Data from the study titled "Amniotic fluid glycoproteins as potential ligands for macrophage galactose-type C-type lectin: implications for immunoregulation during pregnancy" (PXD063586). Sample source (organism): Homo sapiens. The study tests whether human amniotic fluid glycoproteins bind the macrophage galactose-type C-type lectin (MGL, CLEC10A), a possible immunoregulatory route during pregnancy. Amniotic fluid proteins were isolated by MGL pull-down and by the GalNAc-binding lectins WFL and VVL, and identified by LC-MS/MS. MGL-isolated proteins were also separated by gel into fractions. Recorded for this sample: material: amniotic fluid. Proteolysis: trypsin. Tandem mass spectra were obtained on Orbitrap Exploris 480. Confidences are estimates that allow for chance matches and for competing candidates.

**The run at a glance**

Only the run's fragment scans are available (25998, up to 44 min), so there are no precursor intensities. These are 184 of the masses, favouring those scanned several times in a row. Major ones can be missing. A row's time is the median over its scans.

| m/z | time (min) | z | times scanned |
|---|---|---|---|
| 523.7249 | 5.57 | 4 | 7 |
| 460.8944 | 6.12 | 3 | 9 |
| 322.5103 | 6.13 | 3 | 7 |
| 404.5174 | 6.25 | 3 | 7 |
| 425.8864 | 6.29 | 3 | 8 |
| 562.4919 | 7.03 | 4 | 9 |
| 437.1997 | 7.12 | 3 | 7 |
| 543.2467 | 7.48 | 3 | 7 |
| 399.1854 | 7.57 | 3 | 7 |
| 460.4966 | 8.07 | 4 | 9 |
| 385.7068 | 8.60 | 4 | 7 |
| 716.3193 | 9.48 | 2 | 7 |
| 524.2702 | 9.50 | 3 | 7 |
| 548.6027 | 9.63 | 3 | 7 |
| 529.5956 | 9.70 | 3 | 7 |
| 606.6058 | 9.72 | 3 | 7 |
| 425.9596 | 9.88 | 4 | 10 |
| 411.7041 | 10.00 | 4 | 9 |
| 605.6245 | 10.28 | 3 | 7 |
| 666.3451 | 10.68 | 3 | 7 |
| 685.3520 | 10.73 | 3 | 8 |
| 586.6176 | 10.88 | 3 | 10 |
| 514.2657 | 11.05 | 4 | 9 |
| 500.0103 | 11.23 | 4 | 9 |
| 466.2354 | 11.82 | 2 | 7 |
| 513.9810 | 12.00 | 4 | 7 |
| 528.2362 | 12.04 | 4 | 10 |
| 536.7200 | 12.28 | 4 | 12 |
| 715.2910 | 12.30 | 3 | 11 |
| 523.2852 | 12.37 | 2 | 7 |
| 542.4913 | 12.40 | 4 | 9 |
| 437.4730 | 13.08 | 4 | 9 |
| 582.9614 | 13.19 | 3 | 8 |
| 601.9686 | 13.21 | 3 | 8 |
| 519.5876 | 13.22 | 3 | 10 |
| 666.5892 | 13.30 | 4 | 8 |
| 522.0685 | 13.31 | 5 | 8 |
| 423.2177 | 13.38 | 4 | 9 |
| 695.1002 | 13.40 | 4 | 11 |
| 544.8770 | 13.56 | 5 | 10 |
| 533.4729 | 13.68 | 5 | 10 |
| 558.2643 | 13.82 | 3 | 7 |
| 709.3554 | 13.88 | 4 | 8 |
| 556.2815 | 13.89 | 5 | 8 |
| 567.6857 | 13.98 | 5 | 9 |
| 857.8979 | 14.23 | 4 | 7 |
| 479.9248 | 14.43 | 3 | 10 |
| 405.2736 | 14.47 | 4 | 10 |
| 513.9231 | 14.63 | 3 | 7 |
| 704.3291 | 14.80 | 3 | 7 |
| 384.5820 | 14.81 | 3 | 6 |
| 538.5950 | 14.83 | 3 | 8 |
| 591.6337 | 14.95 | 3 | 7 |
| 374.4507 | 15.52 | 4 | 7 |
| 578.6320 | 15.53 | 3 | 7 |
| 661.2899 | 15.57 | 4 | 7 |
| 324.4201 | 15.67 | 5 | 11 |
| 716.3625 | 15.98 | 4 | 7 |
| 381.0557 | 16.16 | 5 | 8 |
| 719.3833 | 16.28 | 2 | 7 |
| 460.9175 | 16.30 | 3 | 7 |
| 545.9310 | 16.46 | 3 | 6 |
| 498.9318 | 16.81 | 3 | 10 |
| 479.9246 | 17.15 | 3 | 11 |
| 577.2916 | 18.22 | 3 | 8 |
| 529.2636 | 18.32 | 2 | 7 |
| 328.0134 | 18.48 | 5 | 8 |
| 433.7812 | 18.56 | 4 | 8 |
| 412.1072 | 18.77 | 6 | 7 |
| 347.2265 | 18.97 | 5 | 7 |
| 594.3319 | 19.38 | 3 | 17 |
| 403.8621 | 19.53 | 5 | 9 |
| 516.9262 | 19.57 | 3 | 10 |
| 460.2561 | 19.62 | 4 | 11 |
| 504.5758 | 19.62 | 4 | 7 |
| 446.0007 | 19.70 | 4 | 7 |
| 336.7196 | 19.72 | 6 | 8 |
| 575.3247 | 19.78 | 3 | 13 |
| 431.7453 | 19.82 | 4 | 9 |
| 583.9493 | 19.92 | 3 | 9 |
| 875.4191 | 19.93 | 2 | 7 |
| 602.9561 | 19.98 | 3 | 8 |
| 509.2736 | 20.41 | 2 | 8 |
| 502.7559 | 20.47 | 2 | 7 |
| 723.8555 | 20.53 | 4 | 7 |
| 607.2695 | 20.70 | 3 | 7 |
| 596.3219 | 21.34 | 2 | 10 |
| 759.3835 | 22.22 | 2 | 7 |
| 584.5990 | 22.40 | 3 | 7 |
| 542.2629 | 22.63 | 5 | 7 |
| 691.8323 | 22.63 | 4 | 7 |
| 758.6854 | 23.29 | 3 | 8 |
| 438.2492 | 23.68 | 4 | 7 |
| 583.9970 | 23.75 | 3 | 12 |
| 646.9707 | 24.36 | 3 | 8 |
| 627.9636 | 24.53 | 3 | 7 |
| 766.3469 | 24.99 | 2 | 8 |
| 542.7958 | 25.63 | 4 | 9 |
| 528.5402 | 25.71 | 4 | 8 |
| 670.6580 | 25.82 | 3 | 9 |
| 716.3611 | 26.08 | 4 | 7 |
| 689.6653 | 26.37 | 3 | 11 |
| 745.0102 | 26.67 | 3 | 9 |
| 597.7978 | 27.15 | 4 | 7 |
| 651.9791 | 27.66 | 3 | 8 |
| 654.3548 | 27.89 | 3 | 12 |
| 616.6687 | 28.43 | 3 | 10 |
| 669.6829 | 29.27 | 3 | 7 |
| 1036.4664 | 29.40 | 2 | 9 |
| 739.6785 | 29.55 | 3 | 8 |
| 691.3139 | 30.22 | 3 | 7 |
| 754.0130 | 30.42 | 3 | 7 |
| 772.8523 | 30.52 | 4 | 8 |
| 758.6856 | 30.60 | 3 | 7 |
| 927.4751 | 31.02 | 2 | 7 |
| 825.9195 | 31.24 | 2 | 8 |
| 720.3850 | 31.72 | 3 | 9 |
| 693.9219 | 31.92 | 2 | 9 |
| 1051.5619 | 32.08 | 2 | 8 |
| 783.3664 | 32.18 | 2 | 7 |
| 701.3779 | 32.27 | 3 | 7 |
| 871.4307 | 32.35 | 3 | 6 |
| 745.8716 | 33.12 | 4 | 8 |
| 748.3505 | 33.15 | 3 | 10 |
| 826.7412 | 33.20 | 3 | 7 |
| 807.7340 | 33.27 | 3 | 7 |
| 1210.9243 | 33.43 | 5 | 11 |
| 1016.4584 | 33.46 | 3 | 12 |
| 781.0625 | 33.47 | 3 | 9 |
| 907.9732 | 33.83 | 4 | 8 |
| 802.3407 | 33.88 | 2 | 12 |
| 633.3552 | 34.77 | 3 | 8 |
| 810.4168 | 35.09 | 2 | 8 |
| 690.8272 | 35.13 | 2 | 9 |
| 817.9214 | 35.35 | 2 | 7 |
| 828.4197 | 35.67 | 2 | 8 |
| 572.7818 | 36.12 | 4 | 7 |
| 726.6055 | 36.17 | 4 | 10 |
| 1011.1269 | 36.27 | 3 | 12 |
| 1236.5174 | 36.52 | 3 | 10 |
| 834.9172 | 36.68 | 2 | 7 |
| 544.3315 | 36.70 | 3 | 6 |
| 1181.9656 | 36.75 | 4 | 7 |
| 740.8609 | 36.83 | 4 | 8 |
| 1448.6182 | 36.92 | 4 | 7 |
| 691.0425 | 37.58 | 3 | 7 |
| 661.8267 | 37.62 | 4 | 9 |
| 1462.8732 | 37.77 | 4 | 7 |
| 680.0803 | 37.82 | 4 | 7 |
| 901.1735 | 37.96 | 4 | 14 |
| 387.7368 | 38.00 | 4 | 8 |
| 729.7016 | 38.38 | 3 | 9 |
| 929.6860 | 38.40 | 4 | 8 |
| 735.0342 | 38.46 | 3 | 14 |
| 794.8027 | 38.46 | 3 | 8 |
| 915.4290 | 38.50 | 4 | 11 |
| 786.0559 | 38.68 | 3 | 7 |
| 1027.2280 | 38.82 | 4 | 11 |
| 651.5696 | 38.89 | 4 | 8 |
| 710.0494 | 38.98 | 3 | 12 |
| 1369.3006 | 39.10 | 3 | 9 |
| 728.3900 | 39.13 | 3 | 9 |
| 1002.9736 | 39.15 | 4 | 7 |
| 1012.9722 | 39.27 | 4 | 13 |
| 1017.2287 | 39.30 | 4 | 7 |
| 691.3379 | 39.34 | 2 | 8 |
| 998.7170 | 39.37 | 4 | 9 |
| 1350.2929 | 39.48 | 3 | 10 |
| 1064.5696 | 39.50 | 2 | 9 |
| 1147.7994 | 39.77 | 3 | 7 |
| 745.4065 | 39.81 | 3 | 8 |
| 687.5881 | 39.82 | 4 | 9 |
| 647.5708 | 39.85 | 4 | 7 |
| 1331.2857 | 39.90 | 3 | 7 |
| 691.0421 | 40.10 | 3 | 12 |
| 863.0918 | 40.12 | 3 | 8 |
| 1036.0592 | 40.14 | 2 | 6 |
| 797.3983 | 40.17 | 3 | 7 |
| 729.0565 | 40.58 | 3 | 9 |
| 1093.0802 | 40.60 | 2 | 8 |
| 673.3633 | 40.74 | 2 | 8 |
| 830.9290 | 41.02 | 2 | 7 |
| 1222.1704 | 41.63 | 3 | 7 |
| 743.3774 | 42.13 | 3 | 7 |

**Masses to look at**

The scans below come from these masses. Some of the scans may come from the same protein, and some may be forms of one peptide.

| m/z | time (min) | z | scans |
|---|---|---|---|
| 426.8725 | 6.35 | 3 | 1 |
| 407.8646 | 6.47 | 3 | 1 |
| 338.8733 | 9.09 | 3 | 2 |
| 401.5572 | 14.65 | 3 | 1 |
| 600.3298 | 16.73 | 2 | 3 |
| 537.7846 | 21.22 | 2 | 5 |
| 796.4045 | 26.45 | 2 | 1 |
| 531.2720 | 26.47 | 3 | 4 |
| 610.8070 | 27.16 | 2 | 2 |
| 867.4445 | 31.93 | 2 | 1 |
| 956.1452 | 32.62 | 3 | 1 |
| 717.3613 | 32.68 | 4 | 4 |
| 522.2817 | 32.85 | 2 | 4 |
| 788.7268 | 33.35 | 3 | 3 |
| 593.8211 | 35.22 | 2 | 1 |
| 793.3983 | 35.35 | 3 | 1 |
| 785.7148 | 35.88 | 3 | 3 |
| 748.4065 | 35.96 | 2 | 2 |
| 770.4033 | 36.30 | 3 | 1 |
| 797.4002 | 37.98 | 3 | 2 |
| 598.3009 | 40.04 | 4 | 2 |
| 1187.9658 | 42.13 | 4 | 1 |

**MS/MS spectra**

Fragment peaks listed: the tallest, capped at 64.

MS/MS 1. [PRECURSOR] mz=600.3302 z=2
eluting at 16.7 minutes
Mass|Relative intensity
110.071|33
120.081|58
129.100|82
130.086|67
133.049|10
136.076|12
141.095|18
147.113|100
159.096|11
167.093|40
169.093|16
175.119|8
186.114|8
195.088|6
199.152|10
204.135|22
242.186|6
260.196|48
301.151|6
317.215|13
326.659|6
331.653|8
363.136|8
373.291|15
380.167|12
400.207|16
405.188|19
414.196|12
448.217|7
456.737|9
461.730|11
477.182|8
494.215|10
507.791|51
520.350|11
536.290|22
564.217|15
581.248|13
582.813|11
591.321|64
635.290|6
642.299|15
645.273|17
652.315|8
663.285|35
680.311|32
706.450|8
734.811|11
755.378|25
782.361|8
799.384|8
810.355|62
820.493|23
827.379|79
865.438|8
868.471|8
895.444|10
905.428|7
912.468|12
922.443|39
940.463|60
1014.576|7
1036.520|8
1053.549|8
What it could be:
  QGH(cam)NSVFLIK: more likely than not
  (cam)-QGHNSVFLIK: less likely
Protein: Hemopexin (HPX, P02790), if the peptide is right
Annotation (top candidate): 110.07: imm. H; 120.08: imm. F; 130.09: y1-NH3; 147.11: y1; 242.19: y2-H2O; 260.20: y2; 301.15: internal NSV; 331.65: b6-H2O++; 380.17: b3; 405.19: b7-H2O++; 414.20: b7++; 448.22: internal NSVF; 461.73: b8-H2O++; 477.18: b4-NH3; 494.22: b4; 507.79: y8++; 520.35: y4; 564.22: b5-NH3; 581.25: b5; 591.32: precursor-H2O++; 652.32: a6; 663.29: b6-NH3; 680.31: b6; 706.45: y6; 799.38: a7; 810.36: b7-NH3; 820.49: y7; 827.38: b7; 912.47: a8; 922.44: b8-H2O; 940.46: b8; 1014.58: y8; 1036.52: b9-NH3; 1053.55: b9

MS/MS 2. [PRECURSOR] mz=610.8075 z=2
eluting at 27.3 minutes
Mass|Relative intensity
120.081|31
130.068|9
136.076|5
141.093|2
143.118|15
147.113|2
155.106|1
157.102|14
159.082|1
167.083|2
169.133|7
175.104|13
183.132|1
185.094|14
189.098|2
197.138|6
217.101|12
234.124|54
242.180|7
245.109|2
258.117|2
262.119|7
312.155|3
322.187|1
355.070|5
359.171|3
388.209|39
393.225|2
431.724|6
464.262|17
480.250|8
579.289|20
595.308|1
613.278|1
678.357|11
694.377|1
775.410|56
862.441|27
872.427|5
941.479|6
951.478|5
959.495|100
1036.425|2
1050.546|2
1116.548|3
What it could be:
  NFPSPVDAAFR: almost certain
Protein: Hemopexin (HPX, P02790)
Annotation: 120.08: imm. F; 167.08: internal PS-H2O; 185.09: internal PS; 234.12: a2; 262.12: b2; 312.16: internal PVD; 322.19: y2; 359.17: b3; 388.21: y7++; 393.23: y3; 431.72: y8++; 464.26: y4; 480.25: y9++; 579.29: y5; 678.36: y6; 775.41: y7; 862.44: y8; 941.48: y9-H2O; 959.50: y9

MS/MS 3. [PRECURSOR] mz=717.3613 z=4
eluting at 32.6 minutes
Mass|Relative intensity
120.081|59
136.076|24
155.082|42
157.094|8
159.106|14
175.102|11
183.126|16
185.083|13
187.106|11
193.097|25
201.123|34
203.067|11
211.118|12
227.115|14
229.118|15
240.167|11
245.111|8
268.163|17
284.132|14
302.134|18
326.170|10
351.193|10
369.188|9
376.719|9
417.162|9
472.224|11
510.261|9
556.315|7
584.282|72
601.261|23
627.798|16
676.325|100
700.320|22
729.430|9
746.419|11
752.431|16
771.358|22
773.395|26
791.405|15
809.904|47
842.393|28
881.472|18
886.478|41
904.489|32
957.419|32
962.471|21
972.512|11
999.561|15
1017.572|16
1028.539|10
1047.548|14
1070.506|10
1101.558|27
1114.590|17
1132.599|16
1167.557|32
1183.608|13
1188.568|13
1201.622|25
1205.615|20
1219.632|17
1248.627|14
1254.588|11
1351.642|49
What it could be:
  GYPK(cam)LLQDEFPGIPSPLDAAVEC(cam)HR: about even
  (cam)-GYPKLLQDEFPGIPSPLDAAVEC(cam)HR: less likely
Protein: Hemopexin (HPX, P02790), if the peptide is right
Annotation (top candidate): 120.08: imm. F; 136.08: imm. Y; 155.08: internal PG; 193.10: a2; 201.12: internal LD-CO; 229.12: internal LD; 268.16: internal PGI; 326.17: internal PLD; 584.28: y10++; 627.80: y11++; 676.33: y12++; 700.32: y5; 729.43: b6; 752.43: internal PK(cam)LLQD; 771.36: y6; 809.90: y15++; 842.39: y7; 957.42: y8; 972.51: b8; 1070.51: y9; 1101.56: b9; 1167.56: y10; 1248.63: b10; 1254.59: y11; 1351.64: y12

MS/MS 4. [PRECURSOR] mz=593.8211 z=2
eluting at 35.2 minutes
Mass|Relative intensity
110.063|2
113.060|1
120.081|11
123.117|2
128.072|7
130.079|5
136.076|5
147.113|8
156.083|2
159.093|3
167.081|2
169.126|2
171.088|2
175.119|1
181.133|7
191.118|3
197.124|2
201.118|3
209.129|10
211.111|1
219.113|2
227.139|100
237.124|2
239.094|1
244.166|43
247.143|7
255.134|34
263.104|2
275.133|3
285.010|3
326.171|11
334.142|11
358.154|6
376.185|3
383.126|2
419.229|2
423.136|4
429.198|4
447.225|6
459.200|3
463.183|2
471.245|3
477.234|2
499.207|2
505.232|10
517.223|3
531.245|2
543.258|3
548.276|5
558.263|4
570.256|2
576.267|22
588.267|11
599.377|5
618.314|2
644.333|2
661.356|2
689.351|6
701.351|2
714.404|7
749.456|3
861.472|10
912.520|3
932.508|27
What it could be:
  (+26)-EVAFDLEIPK: highly likely
Protein: Inter-alpha-trypsin inhibitor heavy chain H1 (ITIH1, P19827)
Annotation: 120.08: imm. F; 128.07: a1; 147.11: y1; 191.12: internal AF-CO; 219.11: internal AF; 227.14: a2; 237.12: b2-H2O; 244.17: y2; 255.13: b2; 263.10: internal FD; 326.17: b3; 334.14: internal AFD; 376.19: internal FDL; 447.23: internal AFDL; 471.25: internal DLEI; 505.23: internal FDLE; 570.26: b5-H2O; 588.27: b5; 599.38: y5; 701.35: b6; 714.40: y6; 861.47: y7; 932.51: y8

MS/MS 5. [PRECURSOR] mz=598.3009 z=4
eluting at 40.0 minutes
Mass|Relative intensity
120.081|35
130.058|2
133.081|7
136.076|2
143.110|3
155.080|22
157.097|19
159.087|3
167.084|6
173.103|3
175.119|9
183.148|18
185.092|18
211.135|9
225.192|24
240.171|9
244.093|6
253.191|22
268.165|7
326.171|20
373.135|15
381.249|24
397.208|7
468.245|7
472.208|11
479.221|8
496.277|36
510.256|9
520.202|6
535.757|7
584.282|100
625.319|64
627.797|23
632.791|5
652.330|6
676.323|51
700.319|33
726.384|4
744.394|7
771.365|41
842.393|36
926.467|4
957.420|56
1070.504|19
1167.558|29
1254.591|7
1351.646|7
What it could be:
  (+26)-LLQDEFPGIPSPLDAAVEC(cam)HR: highly likely
Protein: Hemopexin (HPX, P02790)
Annotation: 120.08: imm. F; 155.08: internal PG; 157.10: internal PS-CO; 175.12: y1; 185.09: internal PS; 244.09: internal QD; 253.19: b2; 268.17: internal PGI; 326.17: internal PLD; 373.14: internal QDE; 381.25: b3; 397.21: internal PLDA; 468.25: internal PLDAA; 472.21: y3; 496.28: b4; 510.26: internal PSPLD; 520.20: internal QDEF; 535.76: y9++; 584.28: y10++; 625.32: b5; 627.80: y11++; 676.32: y12++; 700.32: y5; 842.39: y7; 926.47: b8; 957.42: y8; 1070.50: y9; 1167.56: y10; 1254.59: y11; 1351.65: y12

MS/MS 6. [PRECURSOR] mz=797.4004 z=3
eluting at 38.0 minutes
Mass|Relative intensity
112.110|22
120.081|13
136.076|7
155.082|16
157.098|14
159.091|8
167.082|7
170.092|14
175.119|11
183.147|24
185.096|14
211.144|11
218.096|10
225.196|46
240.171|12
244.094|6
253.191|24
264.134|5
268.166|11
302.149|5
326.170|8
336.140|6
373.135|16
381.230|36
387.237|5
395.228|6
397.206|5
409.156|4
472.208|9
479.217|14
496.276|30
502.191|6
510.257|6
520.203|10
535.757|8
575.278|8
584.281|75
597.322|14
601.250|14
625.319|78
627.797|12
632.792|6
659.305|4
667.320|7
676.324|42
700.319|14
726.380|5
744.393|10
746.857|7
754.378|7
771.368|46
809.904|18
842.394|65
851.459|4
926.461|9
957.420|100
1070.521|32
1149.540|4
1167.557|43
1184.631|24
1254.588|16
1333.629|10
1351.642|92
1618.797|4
Same neutral mass as scan 5, in a different charge state, but 2 min earlier. The peaks in common include that scan's y8, y9++, y10, y10++, y11, y11++, y12 and y12++.
What it could be:
  (+26)-LLQDEFPGIPSPLDAAVEC(cam)HR: highly likely
Protein: Hemopexin (HPX, P02790)
Annotation: 112.11: a1; 120.08: imm. F; 155.08: internal PG; 175.12: y1; 183.15: internal IP-CO; 211.14: internal IP; 225.20: a2; 244.09: internal QD; 253.19: b2; 268.17: internal PGI; 302.15: internal FPG; 326.17: internal PLD; 373.14: internal QDE; 395.23: internal IPSP; 397.21: internal PLDA; 472.21: y3; 479.22: y8++; 496.28: b4; 510.26: internal PSPLD; 520.20: internal QDEF; 535.76: y9++; 575.28: y10-H2O++; 584.28: y10++; 597.32: a5; 601.25: y4; 625.32: b5; 627.80: y11++; 667.32: y12-H2O++; 676.32: y12++; 700.32: y5; 754.38: b6-H2O; 809.90: y15++; 842.39: y7; 926.46: b8; 957.42: y8; 1149.54: y10-H2O; 1167.56: y10; 1254.59: y11; 1333.63: y12-H2O; 1351.64: y12; 1618.80: y15

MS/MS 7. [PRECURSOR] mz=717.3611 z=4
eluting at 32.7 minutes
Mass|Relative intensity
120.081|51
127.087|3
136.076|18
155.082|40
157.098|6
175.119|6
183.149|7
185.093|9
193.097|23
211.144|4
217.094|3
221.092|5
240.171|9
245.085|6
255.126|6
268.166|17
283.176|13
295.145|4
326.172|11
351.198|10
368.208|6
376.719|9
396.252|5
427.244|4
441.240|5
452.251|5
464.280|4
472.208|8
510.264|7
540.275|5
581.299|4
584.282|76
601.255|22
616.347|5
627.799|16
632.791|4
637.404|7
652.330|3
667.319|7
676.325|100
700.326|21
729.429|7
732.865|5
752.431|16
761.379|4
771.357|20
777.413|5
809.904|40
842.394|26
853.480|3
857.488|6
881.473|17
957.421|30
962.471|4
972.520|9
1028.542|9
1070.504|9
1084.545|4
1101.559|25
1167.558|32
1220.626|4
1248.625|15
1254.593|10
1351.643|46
Against scan 6, this peptide measures about 476.24 Da heavier. The peaks in common include scan 6's y8, y10, y10++, y11, y11++, y12, y12++ and y15++. Moved by the same mass: that scan's b2 to 729.43 (b6 here), b4 to 972.52 (b8 here), b5 to 1101.56 (b9 here).
What it could be:
  GYPK(cam)LLQDEFPGIPSPLDAAVEC(cam)HR: more likely than not
Protein: Hemopexin (HPX, P02790), if the peptide is right
Annotation: 120.08: imm. F; 127.09: internal PG-CO; 136.08: imm. Y; 155.08: internal PG; 157.10: internal PS-CO; 175.12: y1; 183.15: internal IP-CO; 185.09: internal PS; 193.10: a2; 211.14: internal IP; 221.09: b2; 268.17: internal PGI; 283.18: internal PK(cam); 326.17: internal PLD; 452.25: internal PGIPS; 472.21: y3; 540.28: y15+++; 584.28: y10++; 601.26: y4; 616.35: b5; 627.80: y11++; 637.40: internal PK(cam)LLQ; 667.32: y12-H2O++; 676.33: y12++; 700.33: y5; 729.43: b6; 732.87: y13++; 752.43: internal PK(cam)LLQD; 761.38: y14++; 771.36: y6; 809.90: y15++; 842.39: y7; 857.49: b7; 957.42: y8; 972.52: b8; 1070.50: y9; 1101.56: b9; 1167.56: y10; 1220.63: a10; 1248.63: b10; 1254.59: y11; 1351.64: y12

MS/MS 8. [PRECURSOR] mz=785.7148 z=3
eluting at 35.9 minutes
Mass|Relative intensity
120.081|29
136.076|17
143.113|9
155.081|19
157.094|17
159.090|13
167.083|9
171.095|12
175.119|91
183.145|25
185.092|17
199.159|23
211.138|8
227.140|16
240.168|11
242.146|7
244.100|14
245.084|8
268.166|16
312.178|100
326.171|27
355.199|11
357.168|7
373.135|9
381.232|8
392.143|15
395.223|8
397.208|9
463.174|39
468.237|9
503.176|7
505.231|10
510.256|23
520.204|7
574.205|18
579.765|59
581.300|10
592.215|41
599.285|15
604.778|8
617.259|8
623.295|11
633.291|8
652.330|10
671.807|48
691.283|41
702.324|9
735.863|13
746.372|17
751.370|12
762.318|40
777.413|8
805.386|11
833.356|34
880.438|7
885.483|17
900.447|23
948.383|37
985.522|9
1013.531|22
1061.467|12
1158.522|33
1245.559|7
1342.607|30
What it could be:
  LLQDEFPGIPSPLDAAVEC(triox)HR: highly likely
Protein: Hemopexin (HPX, P02790)
Annotation: 120.08: imm. F; 155.08: internal PG; 167.08: internal PS-H2O; 175.12: y1; 185.09: internal PS; 268.17: internal PGI; 312.18: y2; 326.17: internal PLD; 355.20: internal GIPS; 373.14: internal QDE; 392.14: internal DEF; 397.21: internal PLDA; 463.17: y3; 510.26: internal PSPLD; 520.20: internal QDEF; 574.21: y4-H2O; 579.77: y10++; 592.22: y4; 671.81: y12++; 691.28: y5; 746.37: b6; 762.32: y6; 805.39: y15++; 833.36: y7; 900.45: b8; 948.38: y8; 1013.53: b9; 1061.47: y9; 1158.52: y10; 1245.56: y11; 1342.61: y12

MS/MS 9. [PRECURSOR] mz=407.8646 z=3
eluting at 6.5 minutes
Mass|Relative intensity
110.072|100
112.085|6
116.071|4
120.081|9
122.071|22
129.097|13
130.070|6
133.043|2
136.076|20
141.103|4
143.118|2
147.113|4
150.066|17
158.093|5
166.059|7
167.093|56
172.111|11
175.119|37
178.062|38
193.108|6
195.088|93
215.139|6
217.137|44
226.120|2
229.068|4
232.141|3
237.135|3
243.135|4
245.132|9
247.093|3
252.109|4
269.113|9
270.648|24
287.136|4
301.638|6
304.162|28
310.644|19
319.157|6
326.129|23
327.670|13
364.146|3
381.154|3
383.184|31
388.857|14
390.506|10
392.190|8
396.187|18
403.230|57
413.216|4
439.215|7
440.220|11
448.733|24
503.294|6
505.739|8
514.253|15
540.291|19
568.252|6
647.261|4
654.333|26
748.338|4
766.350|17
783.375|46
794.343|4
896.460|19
What it could be:
  GHMLENHVER: almost certain
Protein: Inter-alpha-trypsin inhibitor heavy chain H1 (ITIH1, P19827)
Annotation: 110.07: imm. H; 158.09: y1-NH3; 167.09: a2; 175.12: y1; 195.09: b2; 215.14: internal LE-CO; 217.14: internal ML-CO; 237.14: internal HV; 243.14: internal LE; 245.13: internal ML; 252.11: internal NH; 270.65: y4++; 287.14: y2-NH3; 304.16: y2; 319.16: y5-NH3++; 326.13: b3; 327.67: y5++; 381.15: internal ENH; 383.18: y6-H2O++; 388.86: y9+++; 392.19: y6++; 403.23: y3; 439.22: b4; 440.22: y7-NH3++; 448.73: y7++; 505.74: y8-NH3++; 514.25: y8++; 540.29: y4; 568.25: b5; 654.33: y5; 766.35: y6-NH3; 783.38: y6; 896.46: y7

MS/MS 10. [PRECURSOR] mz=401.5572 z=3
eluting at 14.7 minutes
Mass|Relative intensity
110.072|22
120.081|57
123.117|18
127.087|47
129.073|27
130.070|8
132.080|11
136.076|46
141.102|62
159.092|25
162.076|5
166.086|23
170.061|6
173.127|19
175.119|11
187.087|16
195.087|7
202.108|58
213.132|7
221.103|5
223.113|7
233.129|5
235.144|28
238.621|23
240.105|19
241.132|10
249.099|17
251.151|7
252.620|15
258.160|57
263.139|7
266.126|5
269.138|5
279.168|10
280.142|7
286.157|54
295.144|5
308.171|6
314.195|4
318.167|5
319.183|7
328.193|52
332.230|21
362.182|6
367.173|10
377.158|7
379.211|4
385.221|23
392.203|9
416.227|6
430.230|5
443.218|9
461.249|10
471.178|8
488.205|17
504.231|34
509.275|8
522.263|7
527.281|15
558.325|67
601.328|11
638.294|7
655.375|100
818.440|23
What it could be:
  VWVYPPEK(cam)K: more likely than not
  VWVYPPEKK(cam): less likely
Protein: Hemopexin (HPX, P02790), if the peptide is right
Annotation (top candidate): 136.08: imm. Y; 159.09: imm. W; 258.16: a2; 286.16: b2; 319.18: y5-H2O++; 328.19: y5++; 332.23: y2; 385.22: b3; 509.28: internal PPEK(cam); 558.33: y4; 655.38: y5; 818.44: y6

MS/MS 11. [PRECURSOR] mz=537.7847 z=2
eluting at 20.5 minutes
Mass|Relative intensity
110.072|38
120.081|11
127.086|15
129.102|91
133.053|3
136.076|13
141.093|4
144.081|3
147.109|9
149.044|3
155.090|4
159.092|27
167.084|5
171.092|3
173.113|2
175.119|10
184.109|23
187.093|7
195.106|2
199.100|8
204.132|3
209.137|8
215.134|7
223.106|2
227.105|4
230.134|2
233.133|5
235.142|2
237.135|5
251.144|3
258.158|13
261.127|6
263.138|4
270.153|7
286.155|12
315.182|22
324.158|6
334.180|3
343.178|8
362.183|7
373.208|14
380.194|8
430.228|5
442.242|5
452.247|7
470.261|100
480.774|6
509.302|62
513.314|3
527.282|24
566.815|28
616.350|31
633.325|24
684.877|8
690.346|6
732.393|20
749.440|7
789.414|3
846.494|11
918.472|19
What it could be: unknown

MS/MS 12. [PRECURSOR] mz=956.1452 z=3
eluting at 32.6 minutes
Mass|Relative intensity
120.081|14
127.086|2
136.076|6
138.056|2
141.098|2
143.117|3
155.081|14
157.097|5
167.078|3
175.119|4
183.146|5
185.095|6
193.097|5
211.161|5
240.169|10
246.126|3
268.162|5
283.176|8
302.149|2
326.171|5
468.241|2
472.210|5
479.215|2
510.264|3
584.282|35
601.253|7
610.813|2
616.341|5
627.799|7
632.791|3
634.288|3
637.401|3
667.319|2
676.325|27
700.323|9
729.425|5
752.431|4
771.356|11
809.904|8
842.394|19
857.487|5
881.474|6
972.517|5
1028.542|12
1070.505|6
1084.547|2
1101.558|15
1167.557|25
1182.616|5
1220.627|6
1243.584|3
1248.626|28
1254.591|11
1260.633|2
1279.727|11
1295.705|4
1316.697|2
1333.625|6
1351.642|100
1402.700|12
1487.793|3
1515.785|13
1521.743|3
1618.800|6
What it could be:
  (cam)-GYPKLLQDEFPGIPSPLDAAVEC(cam)HR: about even
  GYPK(cam)LLQDEFPGIPSPLDAAVEC(cam)HR: less likely
Protein: Hemopexin (HPX, P02790), if the peptide is right
Annotation (top candidate): 120.08: imm. F; 127.09: internal PG-CO; 136.08: imm. Y; 155.08: internal PG; 175.12: y1; 302.15: internal FPG; 326.17: internal PLD; 472.21: y3; 479.22: y8++; 584.28: y10++; 601.25: y4; 616.34: b5; 627.80: y11++; 667.32: y12-H2O++; 676.33: y12++; 700.32: y5; 729.43: b6; 771.36: y6; 809.90: y15++; 842.39: y7; 857.49: b7; 972.52: b8; 1070.51: y9; 1101.56: b9; 1167.56: y10; 1220.63: a10; 1248.63: b10; 1254.59: y11; 1333.63: y12-H2O; 1351.64: y12; 1402.70: b12; 1487.79: a13; 1515.79: b13; 1521.74: y14; 1618.80: y15

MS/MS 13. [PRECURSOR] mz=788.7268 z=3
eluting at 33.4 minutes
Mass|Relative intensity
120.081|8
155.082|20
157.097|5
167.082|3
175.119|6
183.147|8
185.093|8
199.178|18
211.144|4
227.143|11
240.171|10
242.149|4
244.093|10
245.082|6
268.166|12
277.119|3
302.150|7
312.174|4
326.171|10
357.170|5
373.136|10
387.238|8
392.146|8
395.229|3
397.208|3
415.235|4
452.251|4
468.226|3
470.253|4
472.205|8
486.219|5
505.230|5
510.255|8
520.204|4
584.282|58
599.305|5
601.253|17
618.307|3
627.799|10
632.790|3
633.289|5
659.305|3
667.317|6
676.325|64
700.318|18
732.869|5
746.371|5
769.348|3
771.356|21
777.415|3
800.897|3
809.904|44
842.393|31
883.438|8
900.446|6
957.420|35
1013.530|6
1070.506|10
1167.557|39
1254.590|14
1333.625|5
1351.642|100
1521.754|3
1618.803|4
Against scan 8, this peptide measures about 9.04 Da heavier. The peaks in common include scan 8's b6, b8, b9 and y1. Shifted by that mass: that scan's y3 to 472.21, y4 to 601.25, y5 to 700.32, y6 to 771.36, y7 to 842.39.
What it could be:
  LLQDEFPGIPSPLDAAVEC(cam)HR: almost certain
Protein: Hemopexin (HPX, P02790)
Annotation: 120.08: imm. F; 155.08: internal PG; 157.10: internal PS-CO; 167.08: internal PS-H2O; 175.12: y1; 183.15: internal IP-CO; 185.09: internal PS; 199.18: a2; 211.14: internal IP; 242.15: internal LQ; 244.09: internal QD; 268.17: internal PGI; 277.12: internal EF; 302.15: internal FPG; 326.17: internal PLD; 373.14: internal QDE; 392.15: internal DEF; 395.23: internal IPSP; 397.21: internal PLDA; 415.24: internal FPGI; 452.25: b4-H2O; 472.21: y3; 486.22: internal LQDE; 510.26: internal PSPLD; 520.20: internal QDEF; 584.28: y10++; 599.31: b5; 601.25: y4; 627.80: y11++; 667.32: y12-H2O++; 676.33: y12++; 700.32: y5; 732.87: y13++; 746.37: b6; 771.36: y6; 800.90: y15-H2O++; 809.90: y15++; 842.39: y7; 883.44: y16++; 900.45: b8; 957.42: y8; 1013.53: b9; 1070.51: y9; 1167.56: y10; 1254.59: y11; 1333.63: y12-H2O; 1351.64: y12; 1521.75: y14; 1618.80: y15

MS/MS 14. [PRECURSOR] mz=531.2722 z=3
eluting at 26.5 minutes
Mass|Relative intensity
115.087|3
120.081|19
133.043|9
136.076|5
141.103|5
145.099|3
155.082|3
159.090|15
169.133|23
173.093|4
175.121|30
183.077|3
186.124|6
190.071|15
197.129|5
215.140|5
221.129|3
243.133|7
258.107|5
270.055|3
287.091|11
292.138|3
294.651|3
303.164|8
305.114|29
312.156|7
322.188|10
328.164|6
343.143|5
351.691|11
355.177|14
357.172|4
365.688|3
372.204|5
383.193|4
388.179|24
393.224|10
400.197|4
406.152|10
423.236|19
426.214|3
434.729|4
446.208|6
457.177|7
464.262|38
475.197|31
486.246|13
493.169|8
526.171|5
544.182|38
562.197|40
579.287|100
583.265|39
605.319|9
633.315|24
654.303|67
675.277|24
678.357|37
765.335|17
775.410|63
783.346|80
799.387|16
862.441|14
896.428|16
What it could be:
  (cam)-WKNFPSPVDAAFR: about even
  WK(cam)NFPSPVDAAFR: less likely
Protein: Hemopexin (HPX, P02790), if the peptide is right
Annotation (top candidate): 120.08: imm. F; 159.09: imm. W; 169.13: internal PV-CO; 175.12: y1; 197.13: internal PV; 258.11: internal DAA; 312.16: internal PVD; 322.19: y2; 355.18: b2-NH3; 357.17: b5-NH3++; 365.69: b5++; 372.20: b2; 383.19: internal PVDA; 393.22: y3; 400.20: b6-H2O++; 464.26: y4; 486.25: b3; 579.29: y5; 605.32: a4; 633.32: b4; 678.36: y6; 775.41: y7; 799.39: b6-H2O; 862.44: y8

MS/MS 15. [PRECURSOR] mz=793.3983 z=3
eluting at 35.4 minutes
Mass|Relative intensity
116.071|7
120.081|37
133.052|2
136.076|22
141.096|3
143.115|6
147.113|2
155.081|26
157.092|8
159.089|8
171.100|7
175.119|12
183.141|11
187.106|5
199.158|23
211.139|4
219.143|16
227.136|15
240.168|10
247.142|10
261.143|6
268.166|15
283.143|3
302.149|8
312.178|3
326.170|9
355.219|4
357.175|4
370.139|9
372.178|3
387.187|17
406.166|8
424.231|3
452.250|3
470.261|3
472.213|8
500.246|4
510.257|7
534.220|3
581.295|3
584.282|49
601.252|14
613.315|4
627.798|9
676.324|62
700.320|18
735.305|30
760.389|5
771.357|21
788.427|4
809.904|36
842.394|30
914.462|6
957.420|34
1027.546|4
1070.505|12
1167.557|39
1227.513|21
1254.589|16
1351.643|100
Compared with scan 13, the neutral mass is about 14.01 Da heavier. Shared peaks include that scan's y9, y10, y10++, y11, y11++, y12, y12++ and y15++. Shifted by that mass: that scan's b5 to 613.32, b6 to 760.39, b8 to 914.46, b9 to 1027.55.
What it could be:
  LLQDE(me)FPGIPSPLDAAVEC(cam)HR: highly likely
Protein: Hemopexin (HPX, P02790)
Annotation: 120.08: imm. F; 155.08: internal PG; 175.12: y1; 268.17: internal PGI; 302.15: internal FPG; 312.18: y2; 326.17: internal PLD; 357.18: internal LQD; 452.25: b4-H2O; 470.26: b4; 472.21: y3; 510.26: internal PSPLD; 534.22: internal QDE(me)F; 581.30: internal PSPLDA; 584.28: y10++; 601.25: y4; 613.32: b5; 627.80: y11++; 676.32: y12++; 700.32: y5; 760.39: b6; 771.36: y6; 809.90: y15++; 842.39: y7; 914.46: b8; 957.42: y8; 1027.55: b9; 1070.51: y9; 1167.56: y10; 1254.59: y11; 1351.64: y12

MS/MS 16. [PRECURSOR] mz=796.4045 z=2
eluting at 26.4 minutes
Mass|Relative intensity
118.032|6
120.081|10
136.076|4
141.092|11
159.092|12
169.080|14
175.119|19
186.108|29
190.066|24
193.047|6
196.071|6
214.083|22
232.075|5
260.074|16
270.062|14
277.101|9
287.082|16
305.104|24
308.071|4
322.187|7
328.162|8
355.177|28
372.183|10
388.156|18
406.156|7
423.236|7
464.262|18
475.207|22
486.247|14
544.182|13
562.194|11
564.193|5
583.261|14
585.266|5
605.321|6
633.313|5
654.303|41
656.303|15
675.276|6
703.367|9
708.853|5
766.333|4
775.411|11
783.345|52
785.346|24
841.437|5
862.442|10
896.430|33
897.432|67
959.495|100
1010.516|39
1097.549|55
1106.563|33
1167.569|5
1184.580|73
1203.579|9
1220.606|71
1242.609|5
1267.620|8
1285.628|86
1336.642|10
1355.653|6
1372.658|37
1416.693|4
Compared with scan 2, this peptide measures about 371.19 Da heavier. Shared peaks include scan 2's y2, y4, y7, y8 and y9. Shifted by that mass: that scan's b2 to 633.31 (b4 here).
What it could be:
  WK(cam)NFPSPVDAAFR: more likely than not
  (cam)-WKNFPSPVDAAFR: less likely
Protein: Hemopexin (HPX, P02790)
Annotation (top candidate): 120.08: imm. F; 159.09: imm. W; 175.12: y1; 322.19: y2; 355.18: b2-NH3; 464.26: y4; 486.25: b3; 605.32: a4; 633.31: b4; 703.37: y12++; 775.41: y7; 862.44: y8; 897.43: b7-NH3; 959.50: y9; 1106.56: y10; 1203.58: y11-NH3; 1220.61: y11

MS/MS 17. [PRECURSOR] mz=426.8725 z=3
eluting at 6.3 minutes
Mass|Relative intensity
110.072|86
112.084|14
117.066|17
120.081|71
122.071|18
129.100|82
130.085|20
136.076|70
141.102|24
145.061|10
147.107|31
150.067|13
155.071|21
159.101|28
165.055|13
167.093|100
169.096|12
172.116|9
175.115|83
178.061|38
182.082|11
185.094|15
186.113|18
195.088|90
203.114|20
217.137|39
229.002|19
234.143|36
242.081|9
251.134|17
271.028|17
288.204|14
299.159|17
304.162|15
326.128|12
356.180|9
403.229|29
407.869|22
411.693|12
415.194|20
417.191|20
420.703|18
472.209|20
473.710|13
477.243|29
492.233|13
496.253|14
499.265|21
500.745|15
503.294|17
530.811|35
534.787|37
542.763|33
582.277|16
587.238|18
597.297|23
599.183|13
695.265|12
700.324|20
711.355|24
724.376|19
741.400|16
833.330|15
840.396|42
Against scan 9, this peptide measures about 57.02 Da heavier. Shared peaks include that scan's b2, b3, y2 and y3. Shifted by that mass, divided by the ion's charge: that scan's y4++ to 299.16, y5 to 711.36, y5++ to 356.18, y6 to 840.40, y6++ to 420.70.
What it could be:
  GHMLENH(cam)VER: highly likely
Protein: Inter-alpha-trypsin inhibitor heavy chain H1 (ITIH1, P19827)
Annotation: 110.07: imm. H; 167.09: a2; 195.09: b2; 299.16: y4++; 304.16: y2; 326.13: b3; 356.18: y5++; 403.23: y3; 411.69: y6-H2O++; 420.70: y6++; 477.24: y7++; 542.76: y8++; 711.36: y5; 840.40: y6

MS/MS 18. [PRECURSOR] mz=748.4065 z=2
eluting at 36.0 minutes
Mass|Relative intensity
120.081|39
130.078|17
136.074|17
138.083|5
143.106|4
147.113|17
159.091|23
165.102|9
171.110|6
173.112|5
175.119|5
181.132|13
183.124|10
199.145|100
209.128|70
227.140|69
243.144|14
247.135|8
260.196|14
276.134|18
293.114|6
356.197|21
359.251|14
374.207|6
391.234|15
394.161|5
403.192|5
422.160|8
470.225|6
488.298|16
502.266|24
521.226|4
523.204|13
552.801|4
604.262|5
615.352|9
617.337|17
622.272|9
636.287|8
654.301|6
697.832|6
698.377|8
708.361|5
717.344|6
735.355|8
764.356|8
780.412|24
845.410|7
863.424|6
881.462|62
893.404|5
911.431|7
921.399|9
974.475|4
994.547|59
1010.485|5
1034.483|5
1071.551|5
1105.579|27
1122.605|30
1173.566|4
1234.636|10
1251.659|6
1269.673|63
What it could be:
  (+26)-VTFQLTYEEVLK: more likely than not
Protein: Inter-alpha-trypsin inhibitor heavy chain H1 (ITIH1, P19827), if the peptide is right
Annotation: 120.08: imm. F; 136.07: imm. Y; 147.11: y1; 199.15: a2; 209.13: b2-H2O; 227.14: b2; 260.20: y2; 276.13: internal FQ; 293.11: internal YE; 356.20: b3-H2O; 374.21: b3; 394.16: internal TYE; 502.27: b4; 521.23: internal YEEV; 523.20: internal TYEE; 552.80: y9-H2O++; 615.35: b5; 780.41: y6; 881.46: y7; 994.55: y8; 1105.58: y9-NH3; 1122.61: y9; 1251.66: y10-H2O; 1269.67: y10

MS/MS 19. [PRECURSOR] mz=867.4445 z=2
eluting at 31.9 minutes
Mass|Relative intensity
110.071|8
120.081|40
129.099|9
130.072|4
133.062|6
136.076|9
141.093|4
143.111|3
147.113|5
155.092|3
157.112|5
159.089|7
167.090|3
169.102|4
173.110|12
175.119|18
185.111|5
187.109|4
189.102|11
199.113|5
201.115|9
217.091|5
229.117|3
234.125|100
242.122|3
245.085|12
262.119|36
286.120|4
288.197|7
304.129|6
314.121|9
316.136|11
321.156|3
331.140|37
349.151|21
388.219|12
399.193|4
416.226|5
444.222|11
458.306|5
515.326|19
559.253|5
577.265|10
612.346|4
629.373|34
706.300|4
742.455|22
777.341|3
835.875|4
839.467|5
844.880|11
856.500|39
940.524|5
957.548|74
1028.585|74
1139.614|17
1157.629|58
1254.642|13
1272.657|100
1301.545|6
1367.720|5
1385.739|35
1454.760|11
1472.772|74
What it could be:
  (cam)-GFSLDEATNLNGGLLR: more likely than not
Protein: Inter-alpha-trypsin inhibitor heavy chain H1 (ITIH1, P19827), if the peptide is right
Annotation: 120.08: imm. F; 175.12: y1; 229.12: internal LD; 234.13: a2; 262.12: b2; 321.16: a3; 331.14: b3-H2O; 349.15: b3; 444.22: b4-H2O; 458.31: y4; 515.33: y5; 559.25: b5-H2O; 577.27: b5; 612.35: y6-NH3; 629.37: y6; 706.30: b6; 742.46: y7; 777.34: b7; 839.47: y8-NH3; 856.50: y8; 940.52: y9-NH3; 957.55: y9; 1028.59: y10; 1139.61: y11-H2O; 1157.63: y11; 1254.64: y12-H2O; 1272.66: y12; 1367.72: y13-H2O; 1385.74: y13; 1454.76: y14-H2O; 1472.77: y14

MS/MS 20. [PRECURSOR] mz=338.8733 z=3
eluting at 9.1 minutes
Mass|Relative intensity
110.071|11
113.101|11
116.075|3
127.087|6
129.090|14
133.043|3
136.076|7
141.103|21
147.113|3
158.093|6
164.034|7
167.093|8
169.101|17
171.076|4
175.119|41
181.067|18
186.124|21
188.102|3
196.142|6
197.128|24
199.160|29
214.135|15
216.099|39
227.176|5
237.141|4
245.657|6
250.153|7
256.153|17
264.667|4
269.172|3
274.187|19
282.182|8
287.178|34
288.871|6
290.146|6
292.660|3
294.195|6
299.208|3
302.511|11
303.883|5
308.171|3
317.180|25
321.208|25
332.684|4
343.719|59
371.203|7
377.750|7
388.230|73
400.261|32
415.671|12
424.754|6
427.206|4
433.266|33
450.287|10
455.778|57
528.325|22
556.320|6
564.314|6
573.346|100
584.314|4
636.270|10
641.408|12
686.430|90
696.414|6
What it could be:
  SQILK(cam)NVR: highly likely
Protein: Inter-alpha-trypsin inhibitor heavy chain H1 (ITIH1, P19827)
Annotation: 158.09: y1-NH3; 175.12: y1; 188.10: a2; 216.10: b2; 227.18: internal IL; 274.19: y2; 287.18: y4++; 299.21: internal LK(cam); 343.72: y5++; 371.20: y3-NH3; 388.23: y3; 400.26: y6++; 455.78: y7-NH3++; 556.32: y4-NH3; 573.35: y4; 686.43: y5

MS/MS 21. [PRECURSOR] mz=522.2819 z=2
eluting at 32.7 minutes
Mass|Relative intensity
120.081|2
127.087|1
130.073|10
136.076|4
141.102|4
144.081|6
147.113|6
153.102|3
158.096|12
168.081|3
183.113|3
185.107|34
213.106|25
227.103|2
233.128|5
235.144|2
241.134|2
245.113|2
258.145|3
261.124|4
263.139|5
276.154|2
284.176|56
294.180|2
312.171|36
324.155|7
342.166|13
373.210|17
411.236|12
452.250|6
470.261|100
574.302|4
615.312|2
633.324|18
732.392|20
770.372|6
What it could be:
  (+26)-VWVYPPEK: highly likely
Protein: Hemopexin (HPX, P02790)
Annotation: 136.08: imm. Y; 147.11: y1; 227.10: internal PE; 233.13: internal YP-CO; 235.14: internal VY-CO; 258.15: y2-H2O; 261.12: internal YP; 263.14: internal VY; 276.15: y2; 284.18: a2; 312.17: b2; 324.16: internal PPE; 373.21: y3; 411.24: b3; 452.25: y4-H2O; 470.26: y4; 574.30: b4; 615.31: y5-H2O; 633.32: y5; 732.39: y6

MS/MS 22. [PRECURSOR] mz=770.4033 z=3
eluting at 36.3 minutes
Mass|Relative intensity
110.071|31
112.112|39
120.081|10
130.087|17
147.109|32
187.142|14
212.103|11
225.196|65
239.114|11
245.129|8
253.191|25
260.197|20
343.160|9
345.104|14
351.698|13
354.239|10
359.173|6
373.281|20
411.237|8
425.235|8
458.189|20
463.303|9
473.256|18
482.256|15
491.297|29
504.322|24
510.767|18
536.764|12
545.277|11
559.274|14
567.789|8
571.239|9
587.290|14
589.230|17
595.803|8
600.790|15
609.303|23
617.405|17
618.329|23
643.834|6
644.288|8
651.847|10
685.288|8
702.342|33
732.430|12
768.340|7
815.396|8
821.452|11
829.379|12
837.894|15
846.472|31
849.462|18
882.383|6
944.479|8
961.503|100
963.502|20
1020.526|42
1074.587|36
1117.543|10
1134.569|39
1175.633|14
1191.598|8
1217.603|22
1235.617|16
What it could be:
  (+26)-IITHPNFNGNTLDNDIMLIK: more likely than not
Protein: Trypsin (P00761, Sus scrofa), a common contaminant, if the peptide is right
Annotation: 110.07: imm. H; 112.11: a1; 120.08: imm. F; 130.09: y1-NH3; 187.14: y3++; 212.10: internal PN; 225.20: a2; 239.11: internal TH; 253.19: b2; 260.20: y2; 343.16: internal LDN; 345.10: internal DND; 351.70: b6++; 354.24: b3; 359.17: internal PNF; 373.28: y3; 425.24: b7++; 458.19: internal LDND; 463.30: a4; 473.26: b8-H2O++; 482.26: b8++; 491.30: b4; 504.32: y4; 510.77: b9++; 559.27: b10-NH3++; 567.79: b10++; 609.30: b11-H2O++; 617.41: y5; 732.43: y6; 837.89: b15-H2O++; 846.47: y7; 849.46: b7; 944.48: y8-NH3; 961.50: y8; 963.50: b8; 1020.53: b9; 1074.59: y9; 1117.54: b10-NH3; 1134.57: b10; 1175.63: y10; 1217.60: b11-H2O; 1235.62: b11

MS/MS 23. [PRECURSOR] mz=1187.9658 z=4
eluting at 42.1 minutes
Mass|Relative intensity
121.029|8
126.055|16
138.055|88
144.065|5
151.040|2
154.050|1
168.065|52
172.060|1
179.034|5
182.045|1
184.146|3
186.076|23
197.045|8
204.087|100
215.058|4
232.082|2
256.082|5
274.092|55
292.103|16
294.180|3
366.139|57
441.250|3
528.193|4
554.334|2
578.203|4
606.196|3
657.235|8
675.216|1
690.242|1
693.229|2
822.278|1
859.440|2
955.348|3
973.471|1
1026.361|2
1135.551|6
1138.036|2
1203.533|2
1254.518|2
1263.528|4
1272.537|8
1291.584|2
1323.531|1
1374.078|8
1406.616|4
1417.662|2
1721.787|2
What it could be:
  C(cam)SDGWSFDATTLDDN(HexNAc4Hex5NeuAc2)GTM(ox)LFFK: highly likely
Protein: Hemopexin (HPX, P02790)
Annotation: 138.06: HexNAc fragment; 144.07: HexNAc fragment; 168.07: HexNAc-2H2O; 186.08: HexNAc-H2O; 204.09: HexNAc; 274.09: NeuAc-H2O; 292.10: NeuAc; 294.18: y2; 366.14: HexHexNAc; 441.25: y3; 528.19: Hex2HexNAc; 554.33: y4; 578.20: a5; 606.20: b5; 657.24: HexHexNAcNeuAc; 675.22: b6-H2O; 693.23: b6; 822.28: b7-H2O; 859.44: y7; 973.47: y8; 1026.36: b9; 1203.53: y10; 1272.54: Y0++; 1323.53: b12-H2O; 1374.08: Y1++; 1417.66: y12

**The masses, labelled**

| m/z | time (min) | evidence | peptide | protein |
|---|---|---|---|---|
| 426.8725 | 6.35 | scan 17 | GHMLENH(cam)VER | ITIH1 |
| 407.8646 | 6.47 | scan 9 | GHMLENHVER | ITIH1 |
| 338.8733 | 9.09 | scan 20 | SQILK(cam)NVR | ITIH1 |
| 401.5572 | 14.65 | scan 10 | VWVYPPEK(cam)K (uncertain) | HPX, if the peptide is right |
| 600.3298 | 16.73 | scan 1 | QGH(cam)NSVFLIK (uncertain) | HPX, if the peptide is right |
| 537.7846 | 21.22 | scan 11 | not assigned | - |
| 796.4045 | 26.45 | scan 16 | WK(cam)NFPSPVDAAFR (site uncertain) | HPX |
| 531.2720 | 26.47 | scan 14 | (cam)-WKNFPSPVDAAFR (only a guess) | HPX, if the peptide is right |
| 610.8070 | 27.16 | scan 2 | NFPSPVDAAFR | HPX |
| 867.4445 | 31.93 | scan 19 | (cam)-GFSLDEATNLNGGLLR (uncertain) | ITIH1, if the peptide is right |
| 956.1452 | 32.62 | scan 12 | (cam)-GYPKLLQDEFPGIPSPLDAAVEC(cam)HR (only a guess) | HPX, if the peptide is right |
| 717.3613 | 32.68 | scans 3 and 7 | GYPK(cam)LLQDEFPGIPSPLDAAVEC(cam)HR (uncertain) | HPX, if the peptide is right |
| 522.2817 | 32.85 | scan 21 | (+26)-VWVYPPEK | HPX |
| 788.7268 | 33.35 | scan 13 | LLQDEFPGIPSPLDAAVEC(cam)HR | HPX |
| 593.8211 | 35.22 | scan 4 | (+26)-EVAFDLEIPK | ITIH1 |
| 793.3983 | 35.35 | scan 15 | LLQDE(me)FPGIPSPLDAAVEC(cam)HR | HPX |
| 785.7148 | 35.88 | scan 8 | LLQDEFPGIPSPLDAAVEC(triox)HR | HPX |
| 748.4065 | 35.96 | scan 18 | (+26)-VTFQLTYEEVLK (uncertain) | ITIH1, if the peptide is right |
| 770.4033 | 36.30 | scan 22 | (+26)-IITHPNFNGNTLDNDIMLIK (uncertain) | Trypsin (P00761) of Sus scrofa, a contaminant, if the peptide is right |
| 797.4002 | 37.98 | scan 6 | (+26)-LLQDEFPGIPSPLDAAVEC(cam)HR | HPX |
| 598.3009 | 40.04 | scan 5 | (+26)-LLQDEFPGIPSPLDAAVEC(cam)HR | HPX |
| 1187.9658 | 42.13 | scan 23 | C(cam)SDGWSFDATTLDDN(HexNAc4Hex5NeuAc2)GTM(ox)LFFK | HPX |

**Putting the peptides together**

- Scans 2, 5, 6, 8, 13, 15, 16, 21 and 23: 5 peptides of Hemopexin (HPX, P02790). These scans cover residues 50-71, 90-102, 116-123 and 131-151 of its 462 residues. Scans 1, 3, 7, 10, 12 and 14 may belong here too.
- Scans 4, 9, 17 and 20: 3 peptides of Inter-alpha-trypsin inhibitor heavy chain H1 (ITIH1, P19827). These scans cover residues 84-93, 414-421 and 555-564 of its 911 residues. Scans 18 and 19 may belong here too.